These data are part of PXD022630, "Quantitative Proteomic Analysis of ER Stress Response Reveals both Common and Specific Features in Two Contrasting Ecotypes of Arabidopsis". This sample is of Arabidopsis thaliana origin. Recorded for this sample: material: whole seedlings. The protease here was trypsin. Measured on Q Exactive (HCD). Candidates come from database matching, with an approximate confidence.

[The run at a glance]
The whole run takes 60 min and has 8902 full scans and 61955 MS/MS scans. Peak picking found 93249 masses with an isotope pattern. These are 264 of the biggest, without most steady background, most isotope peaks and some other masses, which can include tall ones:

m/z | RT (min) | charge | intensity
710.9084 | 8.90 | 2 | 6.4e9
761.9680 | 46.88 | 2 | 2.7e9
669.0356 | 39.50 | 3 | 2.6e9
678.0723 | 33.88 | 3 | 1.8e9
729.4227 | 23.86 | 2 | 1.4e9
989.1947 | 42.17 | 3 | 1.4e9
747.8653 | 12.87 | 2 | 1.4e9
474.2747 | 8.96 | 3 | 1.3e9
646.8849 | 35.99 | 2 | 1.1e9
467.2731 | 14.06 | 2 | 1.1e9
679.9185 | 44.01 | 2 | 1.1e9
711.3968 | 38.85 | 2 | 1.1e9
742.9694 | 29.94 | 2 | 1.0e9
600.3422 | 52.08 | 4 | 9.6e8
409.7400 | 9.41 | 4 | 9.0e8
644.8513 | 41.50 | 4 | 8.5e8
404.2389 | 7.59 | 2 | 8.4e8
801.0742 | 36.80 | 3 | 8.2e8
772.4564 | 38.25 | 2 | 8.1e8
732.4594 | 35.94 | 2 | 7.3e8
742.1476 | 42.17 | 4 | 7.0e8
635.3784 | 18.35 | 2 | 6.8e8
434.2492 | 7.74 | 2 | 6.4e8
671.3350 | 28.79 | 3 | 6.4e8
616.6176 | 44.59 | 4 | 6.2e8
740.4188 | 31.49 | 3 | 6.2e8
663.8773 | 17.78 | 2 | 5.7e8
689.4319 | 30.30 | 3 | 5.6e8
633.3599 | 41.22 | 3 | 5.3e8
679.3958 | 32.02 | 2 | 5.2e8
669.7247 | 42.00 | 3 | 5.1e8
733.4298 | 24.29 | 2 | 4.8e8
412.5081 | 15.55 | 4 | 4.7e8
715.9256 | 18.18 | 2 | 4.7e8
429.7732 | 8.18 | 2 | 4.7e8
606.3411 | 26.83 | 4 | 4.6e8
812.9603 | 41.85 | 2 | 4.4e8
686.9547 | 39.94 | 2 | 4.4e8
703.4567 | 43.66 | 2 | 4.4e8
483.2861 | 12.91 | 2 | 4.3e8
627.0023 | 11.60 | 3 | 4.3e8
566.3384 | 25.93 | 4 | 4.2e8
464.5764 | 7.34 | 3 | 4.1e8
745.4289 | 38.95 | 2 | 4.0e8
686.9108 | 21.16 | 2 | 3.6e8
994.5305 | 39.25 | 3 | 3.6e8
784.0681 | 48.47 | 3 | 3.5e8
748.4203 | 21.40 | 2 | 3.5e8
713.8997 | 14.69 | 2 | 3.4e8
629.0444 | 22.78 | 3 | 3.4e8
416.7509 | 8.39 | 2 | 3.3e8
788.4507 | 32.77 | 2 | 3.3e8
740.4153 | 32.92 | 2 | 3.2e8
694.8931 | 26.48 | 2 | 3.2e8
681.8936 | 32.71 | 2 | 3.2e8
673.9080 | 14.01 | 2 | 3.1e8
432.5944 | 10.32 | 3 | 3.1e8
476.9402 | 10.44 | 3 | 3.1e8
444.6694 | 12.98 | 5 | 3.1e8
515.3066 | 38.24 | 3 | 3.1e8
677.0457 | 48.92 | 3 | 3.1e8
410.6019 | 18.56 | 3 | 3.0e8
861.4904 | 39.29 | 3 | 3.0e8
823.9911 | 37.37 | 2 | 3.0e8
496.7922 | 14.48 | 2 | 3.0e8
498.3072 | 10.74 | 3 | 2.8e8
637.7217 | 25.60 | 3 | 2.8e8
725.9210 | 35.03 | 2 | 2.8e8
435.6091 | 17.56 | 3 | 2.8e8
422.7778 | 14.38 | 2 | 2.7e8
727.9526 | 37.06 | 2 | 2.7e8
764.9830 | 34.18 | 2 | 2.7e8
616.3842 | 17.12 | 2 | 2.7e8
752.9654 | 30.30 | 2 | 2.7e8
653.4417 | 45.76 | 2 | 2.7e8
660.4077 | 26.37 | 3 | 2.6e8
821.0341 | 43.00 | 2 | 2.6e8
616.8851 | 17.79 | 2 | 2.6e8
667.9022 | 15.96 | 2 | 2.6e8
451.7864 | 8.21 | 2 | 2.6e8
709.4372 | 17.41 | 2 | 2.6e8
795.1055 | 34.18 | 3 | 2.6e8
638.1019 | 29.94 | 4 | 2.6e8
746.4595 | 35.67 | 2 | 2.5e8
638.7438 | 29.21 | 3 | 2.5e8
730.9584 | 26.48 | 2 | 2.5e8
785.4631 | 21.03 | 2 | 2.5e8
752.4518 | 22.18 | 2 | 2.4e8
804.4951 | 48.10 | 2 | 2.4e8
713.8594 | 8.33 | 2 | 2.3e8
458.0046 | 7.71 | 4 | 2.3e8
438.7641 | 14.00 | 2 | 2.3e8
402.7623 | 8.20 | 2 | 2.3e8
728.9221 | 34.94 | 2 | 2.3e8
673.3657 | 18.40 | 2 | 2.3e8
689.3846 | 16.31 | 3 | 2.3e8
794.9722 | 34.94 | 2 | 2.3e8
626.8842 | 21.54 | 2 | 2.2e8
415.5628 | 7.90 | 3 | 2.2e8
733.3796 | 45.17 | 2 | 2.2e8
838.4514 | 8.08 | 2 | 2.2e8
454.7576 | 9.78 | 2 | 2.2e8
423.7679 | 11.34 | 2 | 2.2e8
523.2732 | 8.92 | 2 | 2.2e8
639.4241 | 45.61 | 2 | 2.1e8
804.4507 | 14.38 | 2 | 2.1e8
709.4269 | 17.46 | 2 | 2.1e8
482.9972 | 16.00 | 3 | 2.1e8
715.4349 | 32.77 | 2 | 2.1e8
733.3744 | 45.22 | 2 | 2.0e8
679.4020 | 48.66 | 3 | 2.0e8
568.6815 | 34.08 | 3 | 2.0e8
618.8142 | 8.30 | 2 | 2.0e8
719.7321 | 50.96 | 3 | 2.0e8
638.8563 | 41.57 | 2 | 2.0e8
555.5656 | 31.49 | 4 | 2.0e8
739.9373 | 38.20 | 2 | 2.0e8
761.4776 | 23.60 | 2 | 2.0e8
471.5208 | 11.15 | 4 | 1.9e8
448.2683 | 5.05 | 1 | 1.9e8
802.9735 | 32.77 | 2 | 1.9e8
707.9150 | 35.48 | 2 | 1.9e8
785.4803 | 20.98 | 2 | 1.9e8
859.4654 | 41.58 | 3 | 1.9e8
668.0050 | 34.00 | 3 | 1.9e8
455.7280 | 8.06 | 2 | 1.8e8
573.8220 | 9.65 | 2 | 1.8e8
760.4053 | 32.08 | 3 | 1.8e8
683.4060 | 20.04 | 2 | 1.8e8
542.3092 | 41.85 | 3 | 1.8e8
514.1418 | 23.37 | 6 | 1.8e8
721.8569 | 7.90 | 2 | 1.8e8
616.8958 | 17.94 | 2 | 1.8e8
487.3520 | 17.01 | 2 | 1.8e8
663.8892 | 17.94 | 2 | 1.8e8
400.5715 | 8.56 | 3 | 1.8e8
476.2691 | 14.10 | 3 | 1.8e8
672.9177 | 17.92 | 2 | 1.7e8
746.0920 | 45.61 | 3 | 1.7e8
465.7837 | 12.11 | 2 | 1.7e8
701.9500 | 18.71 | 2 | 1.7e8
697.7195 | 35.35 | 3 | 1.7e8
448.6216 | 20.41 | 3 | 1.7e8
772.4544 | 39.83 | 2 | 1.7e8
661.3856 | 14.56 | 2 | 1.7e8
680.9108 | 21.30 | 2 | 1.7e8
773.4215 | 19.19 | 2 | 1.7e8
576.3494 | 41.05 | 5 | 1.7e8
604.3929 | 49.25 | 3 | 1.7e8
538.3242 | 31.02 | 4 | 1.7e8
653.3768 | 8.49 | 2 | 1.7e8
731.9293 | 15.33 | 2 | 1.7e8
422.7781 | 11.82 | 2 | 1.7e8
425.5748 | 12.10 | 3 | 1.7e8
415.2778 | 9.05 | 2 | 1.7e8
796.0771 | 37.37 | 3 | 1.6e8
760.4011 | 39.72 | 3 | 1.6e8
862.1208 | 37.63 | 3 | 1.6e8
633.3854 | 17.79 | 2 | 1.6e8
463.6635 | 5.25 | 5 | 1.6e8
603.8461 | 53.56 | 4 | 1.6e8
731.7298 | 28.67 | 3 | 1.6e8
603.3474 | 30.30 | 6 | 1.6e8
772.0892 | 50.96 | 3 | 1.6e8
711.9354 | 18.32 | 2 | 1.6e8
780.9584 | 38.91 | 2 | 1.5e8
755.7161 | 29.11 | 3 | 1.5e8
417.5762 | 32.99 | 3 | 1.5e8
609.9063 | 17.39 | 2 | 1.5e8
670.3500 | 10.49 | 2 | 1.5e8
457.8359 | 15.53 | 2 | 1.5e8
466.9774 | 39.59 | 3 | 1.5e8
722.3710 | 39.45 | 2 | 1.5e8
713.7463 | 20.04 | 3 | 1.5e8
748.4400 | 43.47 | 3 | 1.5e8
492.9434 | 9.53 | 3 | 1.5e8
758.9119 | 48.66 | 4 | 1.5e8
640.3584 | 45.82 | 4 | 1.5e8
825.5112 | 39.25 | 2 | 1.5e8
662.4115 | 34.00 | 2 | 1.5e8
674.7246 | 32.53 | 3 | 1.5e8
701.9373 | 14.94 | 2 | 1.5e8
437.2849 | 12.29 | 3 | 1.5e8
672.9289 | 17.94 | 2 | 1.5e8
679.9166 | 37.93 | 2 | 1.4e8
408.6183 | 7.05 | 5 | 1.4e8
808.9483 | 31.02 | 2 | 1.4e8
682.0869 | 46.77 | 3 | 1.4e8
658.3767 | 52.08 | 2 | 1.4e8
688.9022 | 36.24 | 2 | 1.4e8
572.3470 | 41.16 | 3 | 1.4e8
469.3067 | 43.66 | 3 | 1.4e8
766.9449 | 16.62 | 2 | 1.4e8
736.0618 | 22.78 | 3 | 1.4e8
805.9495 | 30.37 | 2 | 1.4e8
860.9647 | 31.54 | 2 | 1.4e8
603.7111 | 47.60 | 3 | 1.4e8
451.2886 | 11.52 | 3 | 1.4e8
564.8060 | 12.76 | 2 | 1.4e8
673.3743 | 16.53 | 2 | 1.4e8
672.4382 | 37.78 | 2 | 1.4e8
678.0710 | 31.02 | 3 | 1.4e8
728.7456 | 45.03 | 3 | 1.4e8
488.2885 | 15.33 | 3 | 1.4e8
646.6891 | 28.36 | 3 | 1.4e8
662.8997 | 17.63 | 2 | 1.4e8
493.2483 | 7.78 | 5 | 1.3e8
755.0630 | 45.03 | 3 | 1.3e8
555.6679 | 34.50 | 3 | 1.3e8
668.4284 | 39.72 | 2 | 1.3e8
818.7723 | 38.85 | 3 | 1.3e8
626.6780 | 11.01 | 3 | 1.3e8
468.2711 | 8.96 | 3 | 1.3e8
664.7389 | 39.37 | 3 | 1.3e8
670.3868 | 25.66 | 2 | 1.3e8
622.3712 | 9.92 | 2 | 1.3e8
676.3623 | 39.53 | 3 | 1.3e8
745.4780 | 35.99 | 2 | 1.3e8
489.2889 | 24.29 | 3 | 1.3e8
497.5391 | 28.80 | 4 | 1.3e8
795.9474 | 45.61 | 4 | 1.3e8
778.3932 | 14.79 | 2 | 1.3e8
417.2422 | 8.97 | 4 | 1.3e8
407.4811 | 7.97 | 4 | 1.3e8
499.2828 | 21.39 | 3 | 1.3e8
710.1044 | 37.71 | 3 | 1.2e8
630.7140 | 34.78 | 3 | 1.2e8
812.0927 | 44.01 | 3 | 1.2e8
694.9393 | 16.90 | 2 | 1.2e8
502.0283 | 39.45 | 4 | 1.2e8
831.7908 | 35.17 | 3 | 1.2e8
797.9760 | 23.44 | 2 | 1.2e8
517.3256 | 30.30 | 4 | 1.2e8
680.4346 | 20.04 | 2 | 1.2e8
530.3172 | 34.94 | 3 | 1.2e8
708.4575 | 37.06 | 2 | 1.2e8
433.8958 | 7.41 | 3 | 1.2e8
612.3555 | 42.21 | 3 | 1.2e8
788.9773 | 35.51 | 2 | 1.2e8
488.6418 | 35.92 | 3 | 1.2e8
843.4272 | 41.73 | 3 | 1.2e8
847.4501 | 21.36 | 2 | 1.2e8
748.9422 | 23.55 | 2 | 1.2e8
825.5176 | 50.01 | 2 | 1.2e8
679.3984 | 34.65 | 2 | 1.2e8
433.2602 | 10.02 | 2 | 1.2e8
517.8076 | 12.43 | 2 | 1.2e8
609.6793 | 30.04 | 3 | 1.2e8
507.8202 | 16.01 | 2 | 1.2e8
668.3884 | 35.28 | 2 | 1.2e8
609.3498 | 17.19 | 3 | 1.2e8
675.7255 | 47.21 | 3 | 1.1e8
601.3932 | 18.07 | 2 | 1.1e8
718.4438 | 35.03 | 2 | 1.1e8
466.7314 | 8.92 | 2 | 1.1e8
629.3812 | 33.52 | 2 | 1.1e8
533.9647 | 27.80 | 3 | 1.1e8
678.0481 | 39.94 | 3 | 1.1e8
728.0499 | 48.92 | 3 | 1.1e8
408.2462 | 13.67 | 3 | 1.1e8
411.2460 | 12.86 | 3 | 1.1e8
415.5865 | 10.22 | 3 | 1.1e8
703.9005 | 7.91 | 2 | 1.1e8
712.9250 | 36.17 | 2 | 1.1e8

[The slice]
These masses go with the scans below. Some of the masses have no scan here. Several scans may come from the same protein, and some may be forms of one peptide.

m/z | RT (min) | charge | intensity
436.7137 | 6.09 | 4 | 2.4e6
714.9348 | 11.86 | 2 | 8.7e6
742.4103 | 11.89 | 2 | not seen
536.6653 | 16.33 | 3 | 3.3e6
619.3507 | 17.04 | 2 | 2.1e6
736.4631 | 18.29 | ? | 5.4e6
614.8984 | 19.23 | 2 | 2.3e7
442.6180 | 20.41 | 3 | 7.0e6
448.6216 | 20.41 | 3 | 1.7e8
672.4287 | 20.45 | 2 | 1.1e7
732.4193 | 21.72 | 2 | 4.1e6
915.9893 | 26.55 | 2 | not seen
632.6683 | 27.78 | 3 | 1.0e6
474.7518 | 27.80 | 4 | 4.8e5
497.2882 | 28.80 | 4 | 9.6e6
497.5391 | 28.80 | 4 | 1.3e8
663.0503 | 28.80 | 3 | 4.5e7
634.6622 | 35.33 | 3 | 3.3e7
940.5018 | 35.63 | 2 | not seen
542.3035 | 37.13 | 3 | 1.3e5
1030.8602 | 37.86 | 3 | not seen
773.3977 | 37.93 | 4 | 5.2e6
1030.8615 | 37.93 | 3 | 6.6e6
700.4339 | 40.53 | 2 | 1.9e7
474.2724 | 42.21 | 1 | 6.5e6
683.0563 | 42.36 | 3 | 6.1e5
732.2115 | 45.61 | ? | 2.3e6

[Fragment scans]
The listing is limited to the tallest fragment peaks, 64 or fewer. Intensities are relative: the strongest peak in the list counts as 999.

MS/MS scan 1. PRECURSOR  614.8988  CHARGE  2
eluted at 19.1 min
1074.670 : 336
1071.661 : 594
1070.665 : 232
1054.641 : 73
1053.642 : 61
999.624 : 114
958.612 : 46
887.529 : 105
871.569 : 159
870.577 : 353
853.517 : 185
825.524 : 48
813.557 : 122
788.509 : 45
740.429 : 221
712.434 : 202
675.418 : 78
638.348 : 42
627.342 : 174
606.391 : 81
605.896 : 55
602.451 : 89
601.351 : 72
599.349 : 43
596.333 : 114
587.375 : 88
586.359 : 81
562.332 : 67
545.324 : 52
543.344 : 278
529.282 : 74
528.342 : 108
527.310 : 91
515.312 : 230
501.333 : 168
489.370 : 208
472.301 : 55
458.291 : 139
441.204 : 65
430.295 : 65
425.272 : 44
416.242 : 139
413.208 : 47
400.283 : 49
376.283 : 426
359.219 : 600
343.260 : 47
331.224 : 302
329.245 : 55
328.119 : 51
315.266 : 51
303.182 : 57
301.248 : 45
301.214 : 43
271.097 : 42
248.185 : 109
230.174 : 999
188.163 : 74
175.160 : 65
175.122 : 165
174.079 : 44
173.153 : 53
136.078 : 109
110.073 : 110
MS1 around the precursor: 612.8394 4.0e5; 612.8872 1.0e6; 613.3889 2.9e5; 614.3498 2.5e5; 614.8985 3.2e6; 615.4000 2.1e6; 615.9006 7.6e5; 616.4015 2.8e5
Ion assignments:
y1 +K(tmt) 376.283
y2 +L 489.370
y3 +L 602.451
y5 +PN 813.557
y6 +G 870.577
b1 +(tmt)-E 359.219
b2 +G 416.242
b4 +PN 627.342
b5 +L 740.429
b6 +L 853.517
a1 331.224
a4 599.349
a5 712.434
a6 825.524
p-18(2+) 605.896
p-17(2+) 606.391
tag ion 230.174
y6 isotope 871.569
Leading candidate: (tmt)-EGPNLLK(tmt), probability 0.99

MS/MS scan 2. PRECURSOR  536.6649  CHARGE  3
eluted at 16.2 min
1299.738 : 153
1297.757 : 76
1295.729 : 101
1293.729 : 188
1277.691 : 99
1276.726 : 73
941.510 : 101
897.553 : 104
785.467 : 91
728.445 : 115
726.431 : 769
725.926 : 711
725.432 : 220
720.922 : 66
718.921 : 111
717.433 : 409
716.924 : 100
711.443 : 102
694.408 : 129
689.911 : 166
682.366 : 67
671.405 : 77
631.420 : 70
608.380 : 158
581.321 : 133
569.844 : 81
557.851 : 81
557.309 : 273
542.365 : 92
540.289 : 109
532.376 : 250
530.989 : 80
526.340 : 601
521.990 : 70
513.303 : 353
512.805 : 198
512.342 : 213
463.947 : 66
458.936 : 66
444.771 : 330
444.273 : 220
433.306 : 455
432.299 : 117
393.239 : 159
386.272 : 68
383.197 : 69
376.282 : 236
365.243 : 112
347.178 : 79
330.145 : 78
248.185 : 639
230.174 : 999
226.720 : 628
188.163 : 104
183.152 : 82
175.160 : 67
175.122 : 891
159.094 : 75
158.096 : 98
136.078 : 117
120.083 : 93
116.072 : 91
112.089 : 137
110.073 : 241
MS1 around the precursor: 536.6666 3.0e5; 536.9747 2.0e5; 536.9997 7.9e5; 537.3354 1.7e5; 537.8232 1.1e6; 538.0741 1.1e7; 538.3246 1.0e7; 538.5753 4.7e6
Ion assignments:
y1 +R 175.122
y3 +GD 347.178
y5 +PL 557.309
y8(2+) +SIK(tmt) 557.851
y9(2+) +T 608.380
b1 +(tmt)-Y 393.239
b3 +TS 581.321
b4 +I 694.408
b5(2+) +K(tmt) 526.340
b9(2+) 717.433
y1-17 158.096
y3-17 330.145
y5-17 540.289
y6-17 897.553
a1 365.243
p-17(3+) 530.989
int PLGD 383.197
imm(R-17) 112.089
imm(Y) 136.078
tag ion 230.174
Leading candidate: (tmt)-YTSIK(tmt)PLGDR, probability 0.99

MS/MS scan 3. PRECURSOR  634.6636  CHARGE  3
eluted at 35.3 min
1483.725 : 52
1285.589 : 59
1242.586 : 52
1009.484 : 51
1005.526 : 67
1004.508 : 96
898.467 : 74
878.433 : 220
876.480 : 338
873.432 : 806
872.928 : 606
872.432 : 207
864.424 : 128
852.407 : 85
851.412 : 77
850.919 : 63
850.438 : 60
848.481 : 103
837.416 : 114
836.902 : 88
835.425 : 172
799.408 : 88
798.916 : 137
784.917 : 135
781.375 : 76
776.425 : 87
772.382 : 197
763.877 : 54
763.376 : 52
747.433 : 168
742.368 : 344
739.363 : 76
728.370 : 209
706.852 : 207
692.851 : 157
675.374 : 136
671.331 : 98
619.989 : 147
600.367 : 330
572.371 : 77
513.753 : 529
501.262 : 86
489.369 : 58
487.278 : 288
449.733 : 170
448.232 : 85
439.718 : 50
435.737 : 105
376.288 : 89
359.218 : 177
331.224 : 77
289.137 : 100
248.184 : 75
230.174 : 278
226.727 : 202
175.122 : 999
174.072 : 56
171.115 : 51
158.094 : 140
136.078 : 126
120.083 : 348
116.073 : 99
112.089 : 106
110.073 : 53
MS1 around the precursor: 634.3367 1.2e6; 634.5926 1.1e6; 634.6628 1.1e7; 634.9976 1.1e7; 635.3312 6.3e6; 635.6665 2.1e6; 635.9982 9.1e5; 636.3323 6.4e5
Ion assignments:
y1 +R 175.122
y7 675.374
y8 +T 776.425
y10 +MP 1004.508
y14(2+) 772.382
b1 +(tmt)-E 359.218
b2 +Q 487.278
b3 +I 600.367
b4 +F 747.433
b5 +E(na) 898.467
b12 1483.725
y1-17 158.094
y2-17 289.137
y12-17 1285.589
y14-18(2+) 763.376
y14-17(2+) 763.877
a1 331.224
a3 572.371
imm(R-17) 112.089
imm(F) 120.083
tag ion 230.174
y10 isotope 1005.526
Leading candidate: (tmt)-EQIFEMPTGGAAIMR and a sodium ion in place of a proton (+21.982 Da), position not fixed by the fragments, probability 0.90

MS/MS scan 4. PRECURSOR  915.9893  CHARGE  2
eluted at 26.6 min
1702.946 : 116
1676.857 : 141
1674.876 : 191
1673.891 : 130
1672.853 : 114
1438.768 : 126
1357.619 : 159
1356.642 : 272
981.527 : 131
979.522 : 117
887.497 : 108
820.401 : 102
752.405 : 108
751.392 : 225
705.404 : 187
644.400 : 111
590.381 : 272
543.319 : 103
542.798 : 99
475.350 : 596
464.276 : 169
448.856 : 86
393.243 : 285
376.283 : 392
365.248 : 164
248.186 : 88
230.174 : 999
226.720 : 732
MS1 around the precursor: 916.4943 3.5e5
Ion assignments:
y1 +K(tmt) 376.283
y2 +V 475.350
y3 +D 590.381
y4 +N(deam) 705.404
y6 +EF 981.527
y11 1438.768
b1 +(tmt)-Y 393.243
b2 +A 464.276
b5 +GTE 751.392
b7 +VE 979.522
b10 +FN(deam)D 1356.642
a1 365.248
tag ion 230.174
b5 isotope 752.405
Leading candidate: (tmt)-YAGTEVEFN(deam)DVK(tmt), probability 0.99

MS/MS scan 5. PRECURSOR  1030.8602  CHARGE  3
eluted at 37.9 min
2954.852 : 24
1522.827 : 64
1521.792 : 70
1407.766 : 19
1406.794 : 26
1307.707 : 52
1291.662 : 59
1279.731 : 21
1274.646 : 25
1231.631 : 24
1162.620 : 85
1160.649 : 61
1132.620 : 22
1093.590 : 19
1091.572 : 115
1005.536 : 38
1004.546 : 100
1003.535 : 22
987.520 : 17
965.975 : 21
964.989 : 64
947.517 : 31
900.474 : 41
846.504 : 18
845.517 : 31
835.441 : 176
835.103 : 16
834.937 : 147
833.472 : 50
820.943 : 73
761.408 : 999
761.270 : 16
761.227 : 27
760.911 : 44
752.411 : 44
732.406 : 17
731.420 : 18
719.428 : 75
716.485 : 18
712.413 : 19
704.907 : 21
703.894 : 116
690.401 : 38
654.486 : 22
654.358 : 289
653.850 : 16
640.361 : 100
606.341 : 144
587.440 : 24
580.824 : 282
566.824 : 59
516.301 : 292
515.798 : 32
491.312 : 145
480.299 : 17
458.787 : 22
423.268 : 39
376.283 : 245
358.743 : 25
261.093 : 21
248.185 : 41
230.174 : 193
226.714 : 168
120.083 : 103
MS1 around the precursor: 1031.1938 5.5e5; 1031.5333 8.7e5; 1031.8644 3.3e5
Ion assignments:
y1 +K(tmt) 376.283
y2 +D 491.312
y3 +D 606.341
y4 +L 719.428
y5 +N 833.472
y6 +N 947.517
y7 +G 1004.546
y8 +S 1091.572
y9 +A 1162.620
y10 +E 1291.662
y15(2+) 965.975
b1 +(tmt)-K(tmt) 587.440
b2 +E 716.485
b2(2+) 358.743
b3(2+) +E 423.268
b4(2+) +A 458.787
b5(2+) +D 516.301
b6 +E 1160.649
b6(2+) 580.824
b7 +F 1307.707
b7(2+) 654.358
b8 +V 1406.794
b8(2+) 703.894
b9 +D 1521.792
b9(2+) 761.408
b10(2+) +F 834.937
b11(2+) +M 900.474
b12(2+) +E 964.989
y7-17 987.520
y10-17 1274.646
b9-18(2+) 752.411
a7 1279.731
int ME 261.093
imm(F) 120.083
tag ion 230.174
b10(2+) isotope 835.441
y7 isotope 1005.536
Leading candidate: (tmt)-K(tmt)EEADEFVDFMEASGNNLDDK(tmt), probability 0.99

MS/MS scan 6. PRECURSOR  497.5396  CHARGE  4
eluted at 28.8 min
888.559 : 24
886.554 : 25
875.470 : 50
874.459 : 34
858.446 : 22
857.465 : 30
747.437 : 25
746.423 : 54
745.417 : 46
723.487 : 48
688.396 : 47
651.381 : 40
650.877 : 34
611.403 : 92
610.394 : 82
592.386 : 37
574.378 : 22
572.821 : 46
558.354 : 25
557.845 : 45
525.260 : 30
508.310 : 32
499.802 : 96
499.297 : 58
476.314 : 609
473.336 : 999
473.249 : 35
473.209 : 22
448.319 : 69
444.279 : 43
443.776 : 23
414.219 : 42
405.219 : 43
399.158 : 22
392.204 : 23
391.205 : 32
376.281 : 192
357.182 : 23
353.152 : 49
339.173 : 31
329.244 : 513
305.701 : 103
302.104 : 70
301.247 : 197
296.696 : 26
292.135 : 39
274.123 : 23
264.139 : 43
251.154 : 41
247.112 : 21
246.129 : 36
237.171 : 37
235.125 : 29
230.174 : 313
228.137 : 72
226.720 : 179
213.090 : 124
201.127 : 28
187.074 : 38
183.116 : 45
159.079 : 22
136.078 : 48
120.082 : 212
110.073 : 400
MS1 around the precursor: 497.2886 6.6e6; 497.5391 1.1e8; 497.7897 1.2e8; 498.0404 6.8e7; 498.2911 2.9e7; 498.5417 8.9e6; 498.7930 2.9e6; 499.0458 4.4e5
Ion assignments:
y1 +K(tmt) 376.281
y2 +P 473.336
y2(2+) 237.171
y3 +H 610.394
y3(2+) 305.701
y4 +L 723.487
y5 +Y 886.554
y5(2+) 443.776
b1 +(tmt)-V 329.244
b2 +F 476.314
b4 +PN(deam) 688.396
b5 +G 745.417
b6 +E 874.459
y3-18 592.386
y6-17(2+) 499.297
a1 301.247
a2 448.319
int GE-28 159.079
int GE 187.074
int PN(deam) 213.090
int VQ 228.137
int HP 235.125
int LH 251.154
int QY-28 264.139
int QY 292.135
int N(deam)GE 302.104
int EVQ-18 339.173
int EVQ 357.182
int VQY 391.205
int PN(deam)GE 399.158
int QYL 405.219
int YLH 414.219
imm(H) 110.073
imm(F) 120.082
imm(Y) 136.078
tag ion 230.174
Leading candidate: (tmt)-VFPN(deam)GEVQYLHPK(tmt), probability 0.99

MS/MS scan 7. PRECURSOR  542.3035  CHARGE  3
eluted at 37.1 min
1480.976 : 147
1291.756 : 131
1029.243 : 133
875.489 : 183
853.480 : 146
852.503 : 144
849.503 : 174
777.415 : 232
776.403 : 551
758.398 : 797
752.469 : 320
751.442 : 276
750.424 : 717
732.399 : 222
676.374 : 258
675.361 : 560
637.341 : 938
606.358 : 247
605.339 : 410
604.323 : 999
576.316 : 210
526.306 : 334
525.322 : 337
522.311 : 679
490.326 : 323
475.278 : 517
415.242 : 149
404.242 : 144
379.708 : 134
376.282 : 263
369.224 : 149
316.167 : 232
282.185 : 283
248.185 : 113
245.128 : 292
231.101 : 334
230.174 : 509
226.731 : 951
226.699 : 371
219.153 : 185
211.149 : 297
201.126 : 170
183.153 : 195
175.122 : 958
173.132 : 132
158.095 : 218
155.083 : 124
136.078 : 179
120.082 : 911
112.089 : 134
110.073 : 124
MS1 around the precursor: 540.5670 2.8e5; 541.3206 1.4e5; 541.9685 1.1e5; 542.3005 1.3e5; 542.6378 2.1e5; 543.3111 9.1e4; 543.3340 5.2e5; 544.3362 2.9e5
Ion assignments:
y1 +R 175.122
y4 +IFS 522.311
y5 +D 637.341
y6 +I 750.424
y7 +V 849.503
b2 +(tmt)-SS 404.242
b3 +A 475.278
b4 +E 604.323
b5 +A 675.361
b6 +T 776.403
b7 +V 875.489
y1-17 158.095
y2-17 245.128
b6-18 758.398
int TV-28 173.132
int TV 201.126
imm(R-17) 112.089
imm(F) 120.082
tag ion 230.174
b5 isotope 676.374
b6 isotope 777.415
Leading candidate: (tmt)-SSAEATVIDIFSR, probability 0.99

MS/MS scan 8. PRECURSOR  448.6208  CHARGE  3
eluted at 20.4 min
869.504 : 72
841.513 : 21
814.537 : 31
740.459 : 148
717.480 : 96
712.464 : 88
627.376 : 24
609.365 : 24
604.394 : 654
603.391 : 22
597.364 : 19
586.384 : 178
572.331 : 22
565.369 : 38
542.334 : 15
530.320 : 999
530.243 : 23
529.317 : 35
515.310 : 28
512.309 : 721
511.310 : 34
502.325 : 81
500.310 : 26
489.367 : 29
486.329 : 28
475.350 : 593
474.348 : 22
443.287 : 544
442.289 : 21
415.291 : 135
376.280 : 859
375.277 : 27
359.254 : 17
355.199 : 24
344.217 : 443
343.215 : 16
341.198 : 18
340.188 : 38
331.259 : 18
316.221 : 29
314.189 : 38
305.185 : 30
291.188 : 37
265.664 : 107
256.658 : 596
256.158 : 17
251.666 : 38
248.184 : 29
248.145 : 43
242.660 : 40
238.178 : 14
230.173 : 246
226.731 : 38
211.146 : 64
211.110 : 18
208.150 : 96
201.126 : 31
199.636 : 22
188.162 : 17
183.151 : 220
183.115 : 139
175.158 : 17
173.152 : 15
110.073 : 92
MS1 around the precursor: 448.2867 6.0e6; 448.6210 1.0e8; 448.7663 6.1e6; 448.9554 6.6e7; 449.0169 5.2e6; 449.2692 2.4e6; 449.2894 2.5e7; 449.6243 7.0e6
Ion assignments:
y1 +K(tmt) 376.280
y2 +V 475.350
y2(2+) 238.178
y3 +E 604.394
y4 +I 717.480
y5 +P 814.537
b1 +(tmt)-N 344.217
b2 +V 443.287
b3 +S 530.320
b4 +P 627.376
b5 +I 740.459
b6 +E 869.504
y1-17 359.254
y3-18 586.384
b3-18 512.309
b4-18 609.365
a1 316.221
a2 415.291
a3 502.325
a5 712.464
a6 841.513
int PI-28 183.151
int PI 211.146
int PIE 340.188
tag ion 230.173
Leading candidate: (tmt)-NVSPIEVK(tmt), probability 0.99

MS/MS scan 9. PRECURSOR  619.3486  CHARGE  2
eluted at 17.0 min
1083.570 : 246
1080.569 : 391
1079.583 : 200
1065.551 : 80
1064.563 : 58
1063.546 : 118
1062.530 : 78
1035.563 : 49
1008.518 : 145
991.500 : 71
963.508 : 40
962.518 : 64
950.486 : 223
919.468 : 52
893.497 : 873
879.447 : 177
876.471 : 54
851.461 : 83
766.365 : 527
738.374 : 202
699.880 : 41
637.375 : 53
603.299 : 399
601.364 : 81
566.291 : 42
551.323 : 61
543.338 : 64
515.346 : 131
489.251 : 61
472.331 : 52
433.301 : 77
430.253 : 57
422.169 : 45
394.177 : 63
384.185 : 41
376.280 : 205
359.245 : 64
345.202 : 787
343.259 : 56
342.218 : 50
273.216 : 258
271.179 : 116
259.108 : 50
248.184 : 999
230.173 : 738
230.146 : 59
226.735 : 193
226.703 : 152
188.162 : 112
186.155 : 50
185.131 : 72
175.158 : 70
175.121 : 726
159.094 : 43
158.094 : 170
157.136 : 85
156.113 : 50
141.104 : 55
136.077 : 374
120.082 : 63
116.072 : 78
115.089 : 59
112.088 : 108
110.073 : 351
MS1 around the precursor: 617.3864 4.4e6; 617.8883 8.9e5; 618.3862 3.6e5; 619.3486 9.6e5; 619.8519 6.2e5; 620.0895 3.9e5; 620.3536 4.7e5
Ion assignments:
y1 +R 175.121
y3 +AL 359.245
y4 +I 472.331
y8 893.497
b1 +(tmt)-D 345.202
b3 +GS 489.251
b4 +N 603.299
b5 +Y 766.365
b6 +I 879.447
b7 +A 950.486
y1-17 158.094
y2-17 271.179
y3-17 342.218
y8-17 876.471
a5 738.374
a6 851.461
int IA-28 157.136
int IA 185.131
int GSN 259.108
int GSNY 422.169
imm(R-17) 112.088
imm(Y) 136.077
tag ion 230.173
Leading candidate: (tmt)-DGSNYIALR, probability 0.99

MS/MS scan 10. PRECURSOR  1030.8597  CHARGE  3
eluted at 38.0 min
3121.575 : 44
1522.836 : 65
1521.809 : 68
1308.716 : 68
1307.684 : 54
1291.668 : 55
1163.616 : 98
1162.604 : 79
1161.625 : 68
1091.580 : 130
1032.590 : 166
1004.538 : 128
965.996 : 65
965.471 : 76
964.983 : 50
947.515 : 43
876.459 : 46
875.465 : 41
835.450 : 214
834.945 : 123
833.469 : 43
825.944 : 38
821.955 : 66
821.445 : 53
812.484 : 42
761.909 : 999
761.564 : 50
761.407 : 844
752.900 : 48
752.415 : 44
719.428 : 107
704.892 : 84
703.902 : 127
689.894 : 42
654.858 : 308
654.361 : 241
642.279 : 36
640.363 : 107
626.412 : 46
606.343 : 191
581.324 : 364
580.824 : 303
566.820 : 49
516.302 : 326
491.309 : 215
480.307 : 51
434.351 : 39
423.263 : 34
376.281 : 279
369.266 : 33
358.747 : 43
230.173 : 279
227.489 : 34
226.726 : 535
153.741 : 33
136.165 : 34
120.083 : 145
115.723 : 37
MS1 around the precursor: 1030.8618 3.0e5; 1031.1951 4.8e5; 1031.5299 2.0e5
Same precursor as scan 5 and at about the same time. Recurring here: scan 5's y3, y4, y5, y6, y7, y8, y9 and y10.
Ion assignments:
y1 +K(tmt) 376.281
y2 +D 491.309
y3 +D 606.343
y4 +L 719.428
y5 +N 833.469
y6 +N 947.515
y7 +G 1004.538
y8 +S 1091.580
y9 +A 1162.604
y10 +E 1291.668
b2(2+) +(tmt)-K(tmt)E 358.747
b3(2+) +E 423.263
b5(2+) +AD 516.302
b6(2+) +E 580.824
b7 +F 1307.684
b7(2+) 654.361
b8(2+) +V 703.902
b9 +D 1521.809
b9(2+) 761.407
b10(2+) +F 834.945
b12(2+) +ME 964.983
b9-18(2+) 752.415
b9-17(2+) 752.900
b10-18(2+) 825.944
imm(F) 120.083
tag ion 230.173
b6(2+) isotope 581.324
b7(2+) isotope 654.858
b9(2+) isotope 761.909
b10(2+) isotope 835.450
b12(2+) isotope 965.471
y9 isotope 1163.616
b9 isotope 1522.836
Leading candidate: (tmt)-K(tmt)EEADEFVDFMEASGNNLDDK(tmt), probability 0.99

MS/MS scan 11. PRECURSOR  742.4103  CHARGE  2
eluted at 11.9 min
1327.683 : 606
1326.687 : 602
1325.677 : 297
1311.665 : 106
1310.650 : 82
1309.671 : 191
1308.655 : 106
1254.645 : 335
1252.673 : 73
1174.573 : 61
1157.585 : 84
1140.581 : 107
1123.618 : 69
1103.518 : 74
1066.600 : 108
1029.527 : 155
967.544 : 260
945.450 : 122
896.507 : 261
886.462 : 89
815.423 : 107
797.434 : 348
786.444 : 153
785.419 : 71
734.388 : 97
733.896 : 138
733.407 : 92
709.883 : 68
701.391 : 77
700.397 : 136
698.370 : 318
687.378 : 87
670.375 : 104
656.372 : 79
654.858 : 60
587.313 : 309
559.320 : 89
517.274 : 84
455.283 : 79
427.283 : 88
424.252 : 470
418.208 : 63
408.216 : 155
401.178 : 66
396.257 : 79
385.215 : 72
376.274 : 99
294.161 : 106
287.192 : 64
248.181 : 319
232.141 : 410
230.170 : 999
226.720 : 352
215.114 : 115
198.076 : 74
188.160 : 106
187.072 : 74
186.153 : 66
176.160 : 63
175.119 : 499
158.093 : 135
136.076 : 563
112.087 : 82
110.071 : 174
Ion assignments:
y1 +R 175.119
y2 +G 232.141
y4 +GE 418.208
y5 +V 517.274
y7 +VA 687.378
y8 +V 786.444
y11 +GGE 1029.527
y12 +Q 1157.585
b2 +(tmt)-PQ 455.283
b5 +GGE 698.370
b6 +V 797.434
b7 +V 896.507
b8 +A 967.544
b9 +V 1066.600
b10 +G 1123.618
b11 +E 1252.673
b12 +G 1309.671
y1-17 158.093
y2-17 215.114
y4-17 401.178
y8-17(2+) 385.215
y12-17 1140.581
a2 427.283
a5 670.375
p-18(2+) 733.407
p-17(2+) 733.896
imm(R-17) 112.087
tag ion 230.170
p-17(2+) isotope 734.388
Leading candidate: (tmt)-PQGGEVVAVGEGR, probability 0.90

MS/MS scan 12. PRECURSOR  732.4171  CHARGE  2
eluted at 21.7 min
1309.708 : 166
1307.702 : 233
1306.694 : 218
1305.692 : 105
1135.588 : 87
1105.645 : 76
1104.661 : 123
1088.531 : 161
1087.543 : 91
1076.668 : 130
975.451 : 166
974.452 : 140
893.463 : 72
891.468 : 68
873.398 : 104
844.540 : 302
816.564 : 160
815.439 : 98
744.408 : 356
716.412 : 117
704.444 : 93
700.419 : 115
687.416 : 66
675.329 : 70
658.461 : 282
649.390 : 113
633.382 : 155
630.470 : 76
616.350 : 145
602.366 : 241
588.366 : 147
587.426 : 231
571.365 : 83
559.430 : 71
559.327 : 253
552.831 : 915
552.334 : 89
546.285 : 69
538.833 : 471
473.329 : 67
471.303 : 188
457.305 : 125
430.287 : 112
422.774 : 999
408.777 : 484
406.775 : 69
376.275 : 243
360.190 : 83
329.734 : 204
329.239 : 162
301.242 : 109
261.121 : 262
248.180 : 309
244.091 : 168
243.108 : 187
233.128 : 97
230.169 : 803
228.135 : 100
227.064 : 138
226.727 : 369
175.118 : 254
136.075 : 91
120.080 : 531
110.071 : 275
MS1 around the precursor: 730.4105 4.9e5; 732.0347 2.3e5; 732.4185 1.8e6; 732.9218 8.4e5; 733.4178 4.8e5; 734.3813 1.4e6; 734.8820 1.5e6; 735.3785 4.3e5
Ion assignments:
y1 +K(tmt) 376.275
y3 +C(cam)I 649.390
y5 +ED 893.463
y7 +LE 1135.588
b1 +(tmt)-V 329.239
b3 +LE 571.365
b4 +E 700.419
b5 +D 815.439
b6 +C(cam) 975.451
a1 301.242
tag ion 230.169
Leading candidate: (tmt)-VLEEDC(cam)IK(tmt), probability 0.90

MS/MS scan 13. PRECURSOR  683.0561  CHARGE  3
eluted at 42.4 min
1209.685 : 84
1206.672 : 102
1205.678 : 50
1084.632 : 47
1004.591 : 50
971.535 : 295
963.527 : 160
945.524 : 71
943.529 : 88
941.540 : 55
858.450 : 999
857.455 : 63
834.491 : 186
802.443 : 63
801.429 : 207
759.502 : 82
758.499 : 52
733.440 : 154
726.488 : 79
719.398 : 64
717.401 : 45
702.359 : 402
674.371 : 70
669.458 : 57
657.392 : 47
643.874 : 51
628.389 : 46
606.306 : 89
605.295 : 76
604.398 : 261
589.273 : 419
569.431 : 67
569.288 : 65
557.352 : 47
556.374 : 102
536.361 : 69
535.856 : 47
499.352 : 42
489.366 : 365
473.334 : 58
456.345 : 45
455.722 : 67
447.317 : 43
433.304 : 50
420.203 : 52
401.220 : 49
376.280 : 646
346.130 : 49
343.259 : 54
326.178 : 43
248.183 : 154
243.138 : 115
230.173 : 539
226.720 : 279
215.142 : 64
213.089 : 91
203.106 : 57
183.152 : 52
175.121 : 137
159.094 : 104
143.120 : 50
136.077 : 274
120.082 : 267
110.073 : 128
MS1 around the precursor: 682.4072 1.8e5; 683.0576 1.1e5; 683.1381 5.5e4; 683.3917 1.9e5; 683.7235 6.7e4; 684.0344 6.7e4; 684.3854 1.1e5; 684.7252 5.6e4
Ion assignments:
y1 +K(tmt) 376.280
y2 +I 489.366
y3 +D 604.398
y4 +E 733.440
y5 +T 834.491
y6 +E 963.527
b3 +(tmt)-EDD 589.273
b4 +I 702.359
b5 +V 801.429
b6 +G 858.450
b7 +I 971.535
b8 +L 1084.632
y6-18 945.524
a4 674.371
a7 943.529
int LE-28 215.142
int LE 243.138
int TED 346.130
tag ion 230.173
b5 isotope 802.443
Leading candidate: (tmt)-EDDIVGILETEDIK(tmt), probability 0.99

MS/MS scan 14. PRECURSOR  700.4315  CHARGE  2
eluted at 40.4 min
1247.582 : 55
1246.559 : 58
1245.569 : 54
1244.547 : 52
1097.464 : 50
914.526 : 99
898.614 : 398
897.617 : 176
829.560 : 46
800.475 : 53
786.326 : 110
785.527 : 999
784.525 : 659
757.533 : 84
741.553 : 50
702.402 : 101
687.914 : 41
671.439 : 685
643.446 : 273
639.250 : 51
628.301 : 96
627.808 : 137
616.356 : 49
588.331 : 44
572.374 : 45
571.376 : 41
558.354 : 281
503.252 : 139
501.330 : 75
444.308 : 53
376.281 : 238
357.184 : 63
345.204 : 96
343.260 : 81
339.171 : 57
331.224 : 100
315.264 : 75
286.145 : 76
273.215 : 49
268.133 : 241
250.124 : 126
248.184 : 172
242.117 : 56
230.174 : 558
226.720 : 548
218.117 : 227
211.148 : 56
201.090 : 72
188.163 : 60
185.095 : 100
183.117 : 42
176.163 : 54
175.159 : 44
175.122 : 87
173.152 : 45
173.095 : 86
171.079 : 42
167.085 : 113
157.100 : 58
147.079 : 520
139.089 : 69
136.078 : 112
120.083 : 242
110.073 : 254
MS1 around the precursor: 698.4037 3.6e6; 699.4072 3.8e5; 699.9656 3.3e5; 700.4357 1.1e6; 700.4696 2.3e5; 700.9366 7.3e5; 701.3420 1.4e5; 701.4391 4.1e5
Ion assignments:
y1 +Q 147.079
y2 +A 218.117
y5 +PST 503.252
b1 +(tmt)-T 331.224
b2 +L 444.308
b3 +G 501.330
b4 +G 558.354
b5 +I 671.439
b6 +L 784.525
b7 +L 897.617
y2-17 201.090
a5 643.446
int PST-18 268.133
int PST 286.145
int PSTA 357.184
tag ion 230.174
Leading candidate: (tmt)-TLGGILLPSTAQ, probability 0.99

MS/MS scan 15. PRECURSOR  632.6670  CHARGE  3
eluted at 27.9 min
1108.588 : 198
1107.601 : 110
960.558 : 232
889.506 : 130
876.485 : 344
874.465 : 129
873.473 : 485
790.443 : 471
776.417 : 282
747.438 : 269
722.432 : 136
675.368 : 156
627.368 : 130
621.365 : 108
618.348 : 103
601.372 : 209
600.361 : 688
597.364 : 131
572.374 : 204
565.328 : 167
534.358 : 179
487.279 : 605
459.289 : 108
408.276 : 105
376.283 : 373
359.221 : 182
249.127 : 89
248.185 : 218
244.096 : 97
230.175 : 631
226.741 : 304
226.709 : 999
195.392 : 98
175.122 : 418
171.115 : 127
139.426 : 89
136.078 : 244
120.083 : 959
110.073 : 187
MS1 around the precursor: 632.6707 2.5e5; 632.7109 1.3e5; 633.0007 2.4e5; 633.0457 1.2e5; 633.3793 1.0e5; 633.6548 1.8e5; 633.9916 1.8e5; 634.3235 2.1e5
Compared with scan 3, the neutral mass is about 5.99 Da lighter. The peaks in common include scan 3's b1, b2, b3, b4, y1, y7 and y8.
Ion assignments:
y1 +R 175.122
y6 618.348
y7 +G 675.368
y8 +T 776.417
y9 +P 873.473
b1 +(tmt)-E 359.221
b2 +Q 487.279
b3 +I 600.361
b4 +F 747.438
b5 +E 876.485
a2 459.289
a3 572.374
imm(F) 120.083
tag ion 230.175
b3 isotope 601.372
y9 isotope 874.465
Leading candidate: (tmt)-EQIFEM(ox)PTGGAAIMR, probability 0.99

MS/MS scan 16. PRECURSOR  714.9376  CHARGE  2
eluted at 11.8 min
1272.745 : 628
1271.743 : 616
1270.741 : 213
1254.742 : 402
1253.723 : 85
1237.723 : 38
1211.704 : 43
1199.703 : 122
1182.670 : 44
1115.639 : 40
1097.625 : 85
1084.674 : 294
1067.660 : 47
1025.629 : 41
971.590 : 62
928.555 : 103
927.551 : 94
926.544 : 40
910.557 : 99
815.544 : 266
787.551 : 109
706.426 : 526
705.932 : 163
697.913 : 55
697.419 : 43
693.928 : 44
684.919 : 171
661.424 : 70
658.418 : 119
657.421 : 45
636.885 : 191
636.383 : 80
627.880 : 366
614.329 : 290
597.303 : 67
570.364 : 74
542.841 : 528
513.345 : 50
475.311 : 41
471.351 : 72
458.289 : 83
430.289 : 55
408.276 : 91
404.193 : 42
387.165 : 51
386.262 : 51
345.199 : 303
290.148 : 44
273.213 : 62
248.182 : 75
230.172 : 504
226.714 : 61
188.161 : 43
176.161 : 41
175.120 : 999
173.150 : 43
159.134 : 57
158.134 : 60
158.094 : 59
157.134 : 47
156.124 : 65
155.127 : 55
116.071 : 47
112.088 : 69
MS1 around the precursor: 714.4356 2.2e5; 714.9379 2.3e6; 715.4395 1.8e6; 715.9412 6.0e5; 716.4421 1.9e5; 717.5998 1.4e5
Ion assignments:
y1 +R 175.120
y2 +D 290.148
y3 +N 404.193
y5 +PL 614.329
y6 +K(tmt) 971.590
y7 +L 1084.674
y7(2+) 542.841
b1 +(tmt)-D 345.199
b2 +L 458.289
b3 +K(tmt) 815.544
b5(2+) +PL 513.345
b6(2+) +N 570.364
b7 +D 1254.742
b7(2+) 627.880
y1-17 158.094
y3-17 387.165
y5-17 597.303
b7-17 1237.723
a2 430.289
a3 787.551
p-18(2+) 705.932
p-17(2+) 706.426
int LK(tmt) 471.351
imm(R-17) 112.088
tag ion 230.172
Leading candidate: (tmt)-DLK(tmt)PLNDR, probability 0.99

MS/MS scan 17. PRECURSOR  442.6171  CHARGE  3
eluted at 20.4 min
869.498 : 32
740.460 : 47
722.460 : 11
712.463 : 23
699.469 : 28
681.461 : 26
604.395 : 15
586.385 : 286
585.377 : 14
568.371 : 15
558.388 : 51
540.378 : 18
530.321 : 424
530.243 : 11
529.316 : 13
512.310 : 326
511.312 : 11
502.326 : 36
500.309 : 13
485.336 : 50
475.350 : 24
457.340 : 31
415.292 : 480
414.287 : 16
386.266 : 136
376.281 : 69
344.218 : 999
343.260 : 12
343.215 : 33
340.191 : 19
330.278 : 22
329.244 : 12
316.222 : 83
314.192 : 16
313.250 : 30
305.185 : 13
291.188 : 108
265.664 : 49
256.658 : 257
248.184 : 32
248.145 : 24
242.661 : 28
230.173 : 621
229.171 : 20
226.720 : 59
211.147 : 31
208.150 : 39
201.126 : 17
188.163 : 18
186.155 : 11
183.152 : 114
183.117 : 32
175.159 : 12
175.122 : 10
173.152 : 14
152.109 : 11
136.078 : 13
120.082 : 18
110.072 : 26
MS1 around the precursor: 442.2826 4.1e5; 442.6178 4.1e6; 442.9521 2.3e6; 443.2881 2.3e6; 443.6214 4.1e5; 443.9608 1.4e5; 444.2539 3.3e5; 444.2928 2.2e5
Ion assignments: no assignments
Leading candidate: not identified

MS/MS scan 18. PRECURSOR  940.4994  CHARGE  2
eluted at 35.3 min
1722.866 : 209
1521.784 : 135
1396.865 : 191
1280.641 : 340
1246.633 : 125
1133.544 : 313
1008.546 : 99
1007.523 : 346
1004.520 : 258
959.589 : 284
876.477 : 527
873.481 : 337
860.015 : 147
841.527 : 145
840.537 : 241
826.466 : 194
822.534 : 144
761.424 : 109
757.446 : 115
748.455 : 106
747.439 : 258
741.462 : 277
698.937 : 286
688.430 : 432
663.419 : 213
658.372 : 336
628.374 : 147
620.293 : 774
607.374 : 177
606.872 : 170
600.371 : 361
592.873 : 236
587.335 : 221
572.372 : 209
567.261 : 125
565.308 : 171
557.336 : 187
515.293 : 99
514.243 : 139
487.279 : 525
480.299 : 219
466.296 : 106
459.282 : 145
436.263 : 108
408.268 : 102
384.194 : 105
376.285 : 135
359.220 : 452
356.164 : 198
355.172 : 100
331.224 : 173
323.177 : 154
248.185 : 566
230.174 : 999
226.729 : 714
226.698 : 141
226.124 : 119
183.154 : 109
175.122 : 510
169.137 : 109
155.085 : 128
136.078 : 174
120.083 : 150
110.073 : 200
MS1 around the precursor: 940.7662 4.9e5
Against scan 15, this peptide measures about 15.99 Da lighter. Shared peaks include that scan's b1, b2, b3, b4, b5, y1 and y9.
Ion assignments:
y1 +R 175.122
y9 873.481
y10 +M 1004.520
y11 +E 1133.544
y12 +F 1280.641
y14 +QI 1521.784
b1 +(tmt)-E 359.220
b2 +Q 487.279
b3 +I 600.371
b4 +F 747.439
b5 +E 876.477
b6 +M 1007.523
a1 331.224
a2 459.282
a3 572.372
int PTGGA 384.194
imm(F) 120.083
tag ion 230.174
b4 isotope 748.455
Leading candidate: (tmt)-EQIFEMPTGGAAIMR, probability 0.99

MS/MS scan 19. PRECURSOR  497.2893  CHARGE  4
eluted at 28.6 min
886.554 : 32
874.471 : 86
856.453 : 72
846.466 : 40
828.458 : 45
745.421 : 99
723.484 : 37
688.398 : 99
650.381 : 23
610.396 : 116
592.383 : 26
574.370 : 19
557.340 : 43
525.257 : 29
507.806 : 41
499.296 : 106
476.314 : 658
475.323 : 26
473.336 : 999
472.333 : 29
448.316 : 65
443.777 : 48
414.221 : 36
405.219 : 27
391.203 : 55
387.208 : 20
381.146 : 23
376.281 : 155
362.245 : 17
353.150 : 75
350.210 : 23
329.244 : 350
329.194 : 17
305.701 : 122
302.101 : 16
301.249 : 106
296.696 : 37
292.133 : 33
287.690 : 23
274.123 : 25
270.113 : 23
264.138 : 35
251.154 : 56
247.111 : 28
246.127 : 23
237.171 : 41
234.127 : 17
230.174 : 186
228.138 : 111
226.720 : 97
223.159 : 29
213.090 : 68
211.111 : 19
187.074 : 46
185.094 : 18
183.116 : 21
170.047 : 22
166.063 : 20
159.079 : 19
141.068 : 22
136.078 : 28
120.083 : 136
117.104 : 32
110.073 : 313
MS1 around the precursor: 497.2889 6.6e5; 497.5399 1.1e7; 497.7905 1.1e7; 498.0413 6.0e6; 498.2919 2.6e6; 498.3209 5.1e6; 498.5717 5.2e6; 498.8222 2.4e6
Relative to scan 6, this peptide measures about 1.00 Da lighter. Shared peaks include scan 6's y1, y2, y2(2+), y3, y3(2+), y4, y5 and y5(2+).
Ion assignments:
y1 +K(tmt) 376.281
y2 +P 473.336
y2(2+) 237.171
y3 +H 610.396
y3(2+) 305.701
y4 +L 723.484
y4(2+) 362.245
y5 +Y 886.554
y5(2+) 443.777
y6(2+) +Q 507.806
y7(2+) +V 557.340
y9(2+) +GE 650.381
b1 +(tmt)-V 329.244
b2 +F 476.314
y3-18 592.383
y6-17(2+) 499.296
b6-17 856.453
a1 301.249
a2 448.316
int GE-28 159.079
int GE 187.074
int LH-28 223.159
int VQ 228.138
int LH 251.154
int QY-28 264.138
int QY 292.133
int VQY 391.203
int QYL 405.219
int YLH 414.221
imm(H) 110.073
imm(F) 120.083
imm(Y) 136.078
tag ion 230.174
Leading candidate: (tmt)-VFPNGEVQYLHPK(tmt), probability 0.99

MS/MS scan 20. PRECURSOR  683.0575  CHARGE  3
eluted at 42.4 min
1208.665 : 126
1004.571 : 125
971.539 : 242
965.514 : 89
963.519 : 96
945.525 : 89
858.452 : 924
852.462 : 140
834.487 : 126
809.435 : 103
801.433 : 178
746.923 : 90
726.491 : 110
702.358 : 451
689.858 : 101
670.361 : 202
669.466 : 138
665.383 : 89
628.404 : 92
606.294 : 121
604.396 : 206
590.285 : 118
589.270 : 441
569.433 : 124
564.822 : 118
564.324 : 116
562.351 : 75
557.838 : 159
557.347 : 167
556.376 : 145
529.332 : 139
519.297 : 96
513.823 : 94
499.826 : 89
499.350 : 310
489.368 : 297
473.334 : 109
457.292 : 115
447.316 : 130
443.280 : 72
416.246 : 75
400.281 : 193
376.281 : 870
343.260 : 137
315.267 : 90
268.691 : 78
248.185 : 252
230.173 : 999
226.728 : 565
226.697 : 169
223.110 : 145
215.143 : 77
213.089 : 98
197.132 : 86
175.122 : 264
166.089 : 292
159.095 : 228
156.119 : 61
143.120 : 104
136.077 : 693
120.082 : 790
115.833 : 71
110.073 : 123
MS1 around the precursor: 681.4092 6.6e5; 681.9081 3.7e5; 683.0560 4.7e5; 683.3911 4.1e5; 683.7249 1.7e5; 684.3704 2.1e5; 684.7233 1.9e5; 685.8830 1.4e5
Same precursor as scan 13 and at about the same time. Shared peaks include scan 13's b4, b5, b6, b7, y1, y2, y3 and y5.
Ion assignments:
y1 +K(tmt) 376.281
y2 +I 489.368
y3 +D 604.396
y5 +TE 834.487
b3 +(tmt)-EDD 589.270
b4 +I 702.358
b5 +V 801.433
b6 +G 858.452
b7 +I 971.539
y6-18 945.525
tag ion 230.173
Leading candidate: (tmt)-EDDIVGILETEDIK(tmt), probability 0.99

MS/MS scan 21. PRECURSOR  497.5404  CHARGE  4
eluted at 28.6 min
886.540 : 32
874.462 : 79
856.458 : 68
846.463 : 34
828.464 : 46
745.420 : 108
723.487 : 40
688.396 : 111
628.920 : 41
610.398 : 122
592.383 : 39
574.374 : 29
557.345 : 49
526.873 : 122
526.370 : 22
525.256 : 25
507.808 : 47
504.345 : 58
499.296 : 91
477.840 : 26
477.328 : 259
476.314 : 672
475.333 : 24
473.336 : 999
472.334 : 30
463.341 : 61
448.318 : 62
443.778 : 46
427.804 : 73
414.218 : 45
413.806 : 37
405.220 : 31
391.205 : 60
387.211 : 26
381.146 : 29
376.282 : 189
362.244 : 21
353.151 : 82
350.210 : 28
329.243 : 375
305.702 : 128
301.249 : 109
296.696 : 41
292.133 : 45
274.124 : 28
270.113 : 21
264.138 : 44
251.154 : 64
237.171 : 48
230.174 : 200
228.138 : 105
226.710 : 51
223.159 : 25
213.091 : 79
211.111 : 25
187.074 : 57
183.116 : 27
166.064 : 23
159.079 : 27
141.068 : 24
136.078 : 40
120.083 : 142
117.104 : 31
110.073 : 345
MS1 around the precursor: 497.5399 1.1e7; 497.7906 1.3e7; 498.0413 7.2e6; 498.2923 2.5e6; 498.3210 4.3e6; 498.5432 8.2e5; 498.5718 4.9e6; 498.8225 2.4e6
The same precursor as scan 6 and at about the same time. The peaks in common include that scan's b6, y1, y2, y2(2+), y3, y3(2+), y4 and y5(2+).
Ion assignments:
y1 +K(tmt) 376.282
y2 +P 473.336
y2(2+) 237.171
y3 +H 610.398
y3(2+) 305.702
y4 +L 723.487
y4(2+) 362.244
y5(2+) +Y 443.778
y6(2+) +Q 507.808
y7(2+) +V 557.345
b1 +(tmt)-V 329.243
b2 +F 476.314
b4 +PN(deam) 688.396
b5 +G 745.420
b6 +E 874.462
y3-18 592.383
y6-17(2+) 499.296
b6-18 856.458
a1 301.249
a2 448.318
a6 846.463
int GE-28 159.079
int GE 187.074
int PN(deam) 213.091
int LH-28 223.159
int VQ 228.138
int LH 251.154
int QY-28 264.138
int PN(deam)G 270.113
int QY 292.133
int VQY 391.205
int QYL 405.220
int YLH 414.218
imm(H) 110.073
imm(F) 120.083
imm(Y) 136.078
tag ion 230.174
Leading candidate: (tmt)-VFPN(deam)GEVQYLHPK(tmt), probability 0.95

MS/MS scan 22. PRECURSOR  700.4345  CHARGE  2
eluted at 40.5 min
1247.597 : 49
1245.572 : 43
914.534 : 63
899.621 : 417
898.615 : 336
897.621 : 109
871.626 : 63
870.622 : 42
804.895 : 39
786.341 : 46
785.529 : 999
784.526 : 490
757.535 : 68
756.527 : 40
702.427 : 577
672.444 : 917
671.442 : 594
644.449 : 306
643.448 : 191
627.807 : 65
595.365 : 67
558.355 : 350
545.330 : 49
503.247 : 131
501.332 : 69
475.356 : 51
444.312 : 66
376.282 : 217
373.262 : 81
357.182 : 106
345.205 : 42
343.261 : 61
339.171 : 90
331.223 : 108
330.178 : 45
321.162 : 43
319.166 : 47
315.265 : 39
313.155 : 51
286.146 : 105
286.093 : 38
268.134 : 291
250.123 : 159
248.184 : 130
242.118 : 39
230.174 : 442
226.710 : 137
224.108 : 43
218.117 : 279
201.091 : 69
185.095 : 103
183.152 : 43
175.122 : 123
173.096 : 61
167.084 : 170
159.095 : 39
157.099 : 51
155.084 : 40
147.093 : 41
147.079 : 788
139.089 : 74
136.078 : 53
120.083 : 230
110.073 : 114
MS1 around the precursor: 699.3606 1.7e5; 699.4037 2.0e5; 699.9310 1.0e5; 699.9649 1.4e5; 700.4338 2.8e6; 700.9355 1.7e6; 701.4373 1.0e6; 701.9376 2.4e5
Same precursor as scan 14 and at about the same time. Shared peaks include that scan's b2, b3, b4, b5, b6, b7, y1 and y2.
Ion assignments:
y1 +Q 147.079
y2 +A 218.117
y3 +T 319.166
b1 +(tmt)-T 331.223
b2 +L 444.312
b3 +G 501.332
b4 +G 558.355
b5 +I 671.442
b6 +L 784.526
b7 +L 897.621
y2-17 201.091
a5 643.448
a6 756.527
int PST-18 268.134
int PST 286.146
int PSTA 357.182
tag ion 230.174
Leading candidate: (tmt)-TLGGILLPSTAQ, probability 0.99

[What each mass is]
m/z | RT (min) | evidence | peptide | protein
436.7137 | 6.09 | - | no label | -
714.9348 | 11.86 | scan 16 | (tmt)-DLK(tmt)PLNDR | CPN20
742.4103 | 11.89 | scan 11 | (tmt)-PQGGEVVAVGEGR | CPN20
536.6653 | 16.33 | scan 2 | (tmt)-YTSIK(tmt)PLGDR | CPN20
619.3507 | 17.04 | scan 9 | (tmt)-DGSNYIALR | CPN20
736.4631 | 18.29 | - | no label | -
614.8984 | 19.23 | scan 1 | (tmt)-EGPNLLK(tmt) | PSAD2 (or a close relative)
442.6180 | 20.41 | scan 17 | no label | -
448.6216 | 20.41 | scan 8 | (tmt)-NVSPIEVK(tmt) | PSAD2 (or a close relative)
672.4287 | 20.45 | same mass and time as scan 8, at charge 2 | (tmt)-NVSPIEVK(tmt) | PSAD2 (or a close relative)
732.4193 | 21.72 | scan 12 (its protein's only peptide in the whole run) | (tmt)-VLEEDC(cam)IK(tmt) | NUP93B (rests on one peptide)
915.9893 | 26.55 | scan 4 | (tmt)-YAGTEVEFN(deam)DVK(tmt) | CPN20
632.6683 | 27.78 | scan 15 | (tmt)-EQIFEM(ox)PTGGAAIMR | PSAD2 (or a close relative)
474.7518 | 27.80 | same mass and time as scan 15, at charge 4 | (tmt)-EQIFEM(ox)PTGGAAIMR | PSAD2 (or a close relative)
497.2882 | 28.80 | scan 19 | (tmt)-VFPNGEVQYLHPK(tmt) | PSAD2 (or a close relative)
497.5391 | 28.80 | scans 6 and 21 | (tmt)-VFPN(deam)GEVQYLHPK(tmt) | PSAD2 (or a close relative)
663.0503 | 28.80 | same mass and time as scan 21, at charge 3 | (tmt)-VFPN(deam)GEVQYLHPK(tmt) | PSAD2 (or a close relative)
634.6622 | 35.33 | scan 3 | (tmt)-EQIFEMPTGGAAIMR with a sodium ion in place of a proton (+21.982 Da) (unlocalised) | PSAD2 (or a close relative)
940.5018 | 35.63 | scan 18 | (tmt)-EQIFEMPTGGAAIMR | PSAD2 (or a close relative)
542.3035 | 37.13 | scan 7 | (tmt)-SSAEATVIDIFSR | Pentatricopeptide repeat-containing protein At3g02490, mitochondrial (A0A178UN18)
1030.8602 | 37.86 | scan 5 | (tmt)-K(tmt)EEADEFVDFMEASGNNLDDK(tmt) | Pentatricopeptide repeat-containing protein At3g02490, mitochondrial (A0A178UN18)
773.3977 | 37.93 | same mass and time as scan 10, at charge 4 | (tmt)-K(tmt)EEADEFVDFMEASGNNLDDK(tmt) | Pentatricopeptide repeat-containing protein At3g02490, mitochondrial (A0A178UN18)
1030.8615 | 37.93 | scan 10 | (tmt)-K(tmt)EEADEFVDFMEASGNNLDDK(tmt) | Pentatricopeptide repeat-containing protein At3g02490, mitochondrial (A0A178UN18)
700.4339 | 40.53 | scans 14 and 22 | (tmt)-TLGGILLPSTAQ | CPN20
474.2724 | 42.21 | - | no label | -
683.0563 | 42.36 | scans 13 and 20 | (tmt)-EDDIVGILETEDIK(tmt) | CPN20
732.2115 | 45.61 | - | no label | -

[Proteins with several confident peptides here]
- Scans 1, 3, 6, 8, 15, 18, 19 and 21: 4 peptides of Photosystem I reaction center subunit II-2, chloroplastic (PSAD2, Q9SA56). These scans cover residues 103-124, 151-163 and 188-195 of its 204 residues. Each could also come from a close relative.
- Scans 2, 4, 9, 11, 13, 14, 16, 20 and 22: 7 peptides of 20 kDa chaperonin, chloroplastic (CPN20, O65282). These scans cover residues 59-68, 80-91, 94-106, 128-139, 145-166 and 236-244 of its 253 residues.
- Scans 5, 7 and 10: 2 peptides of Pentatricopeptide repeat-containing protein At3g02490, mitochondrial (AXX17_At5g15550, A0A178UN18). These scans cover residues 84-96 and 447-467 of its 667 residues.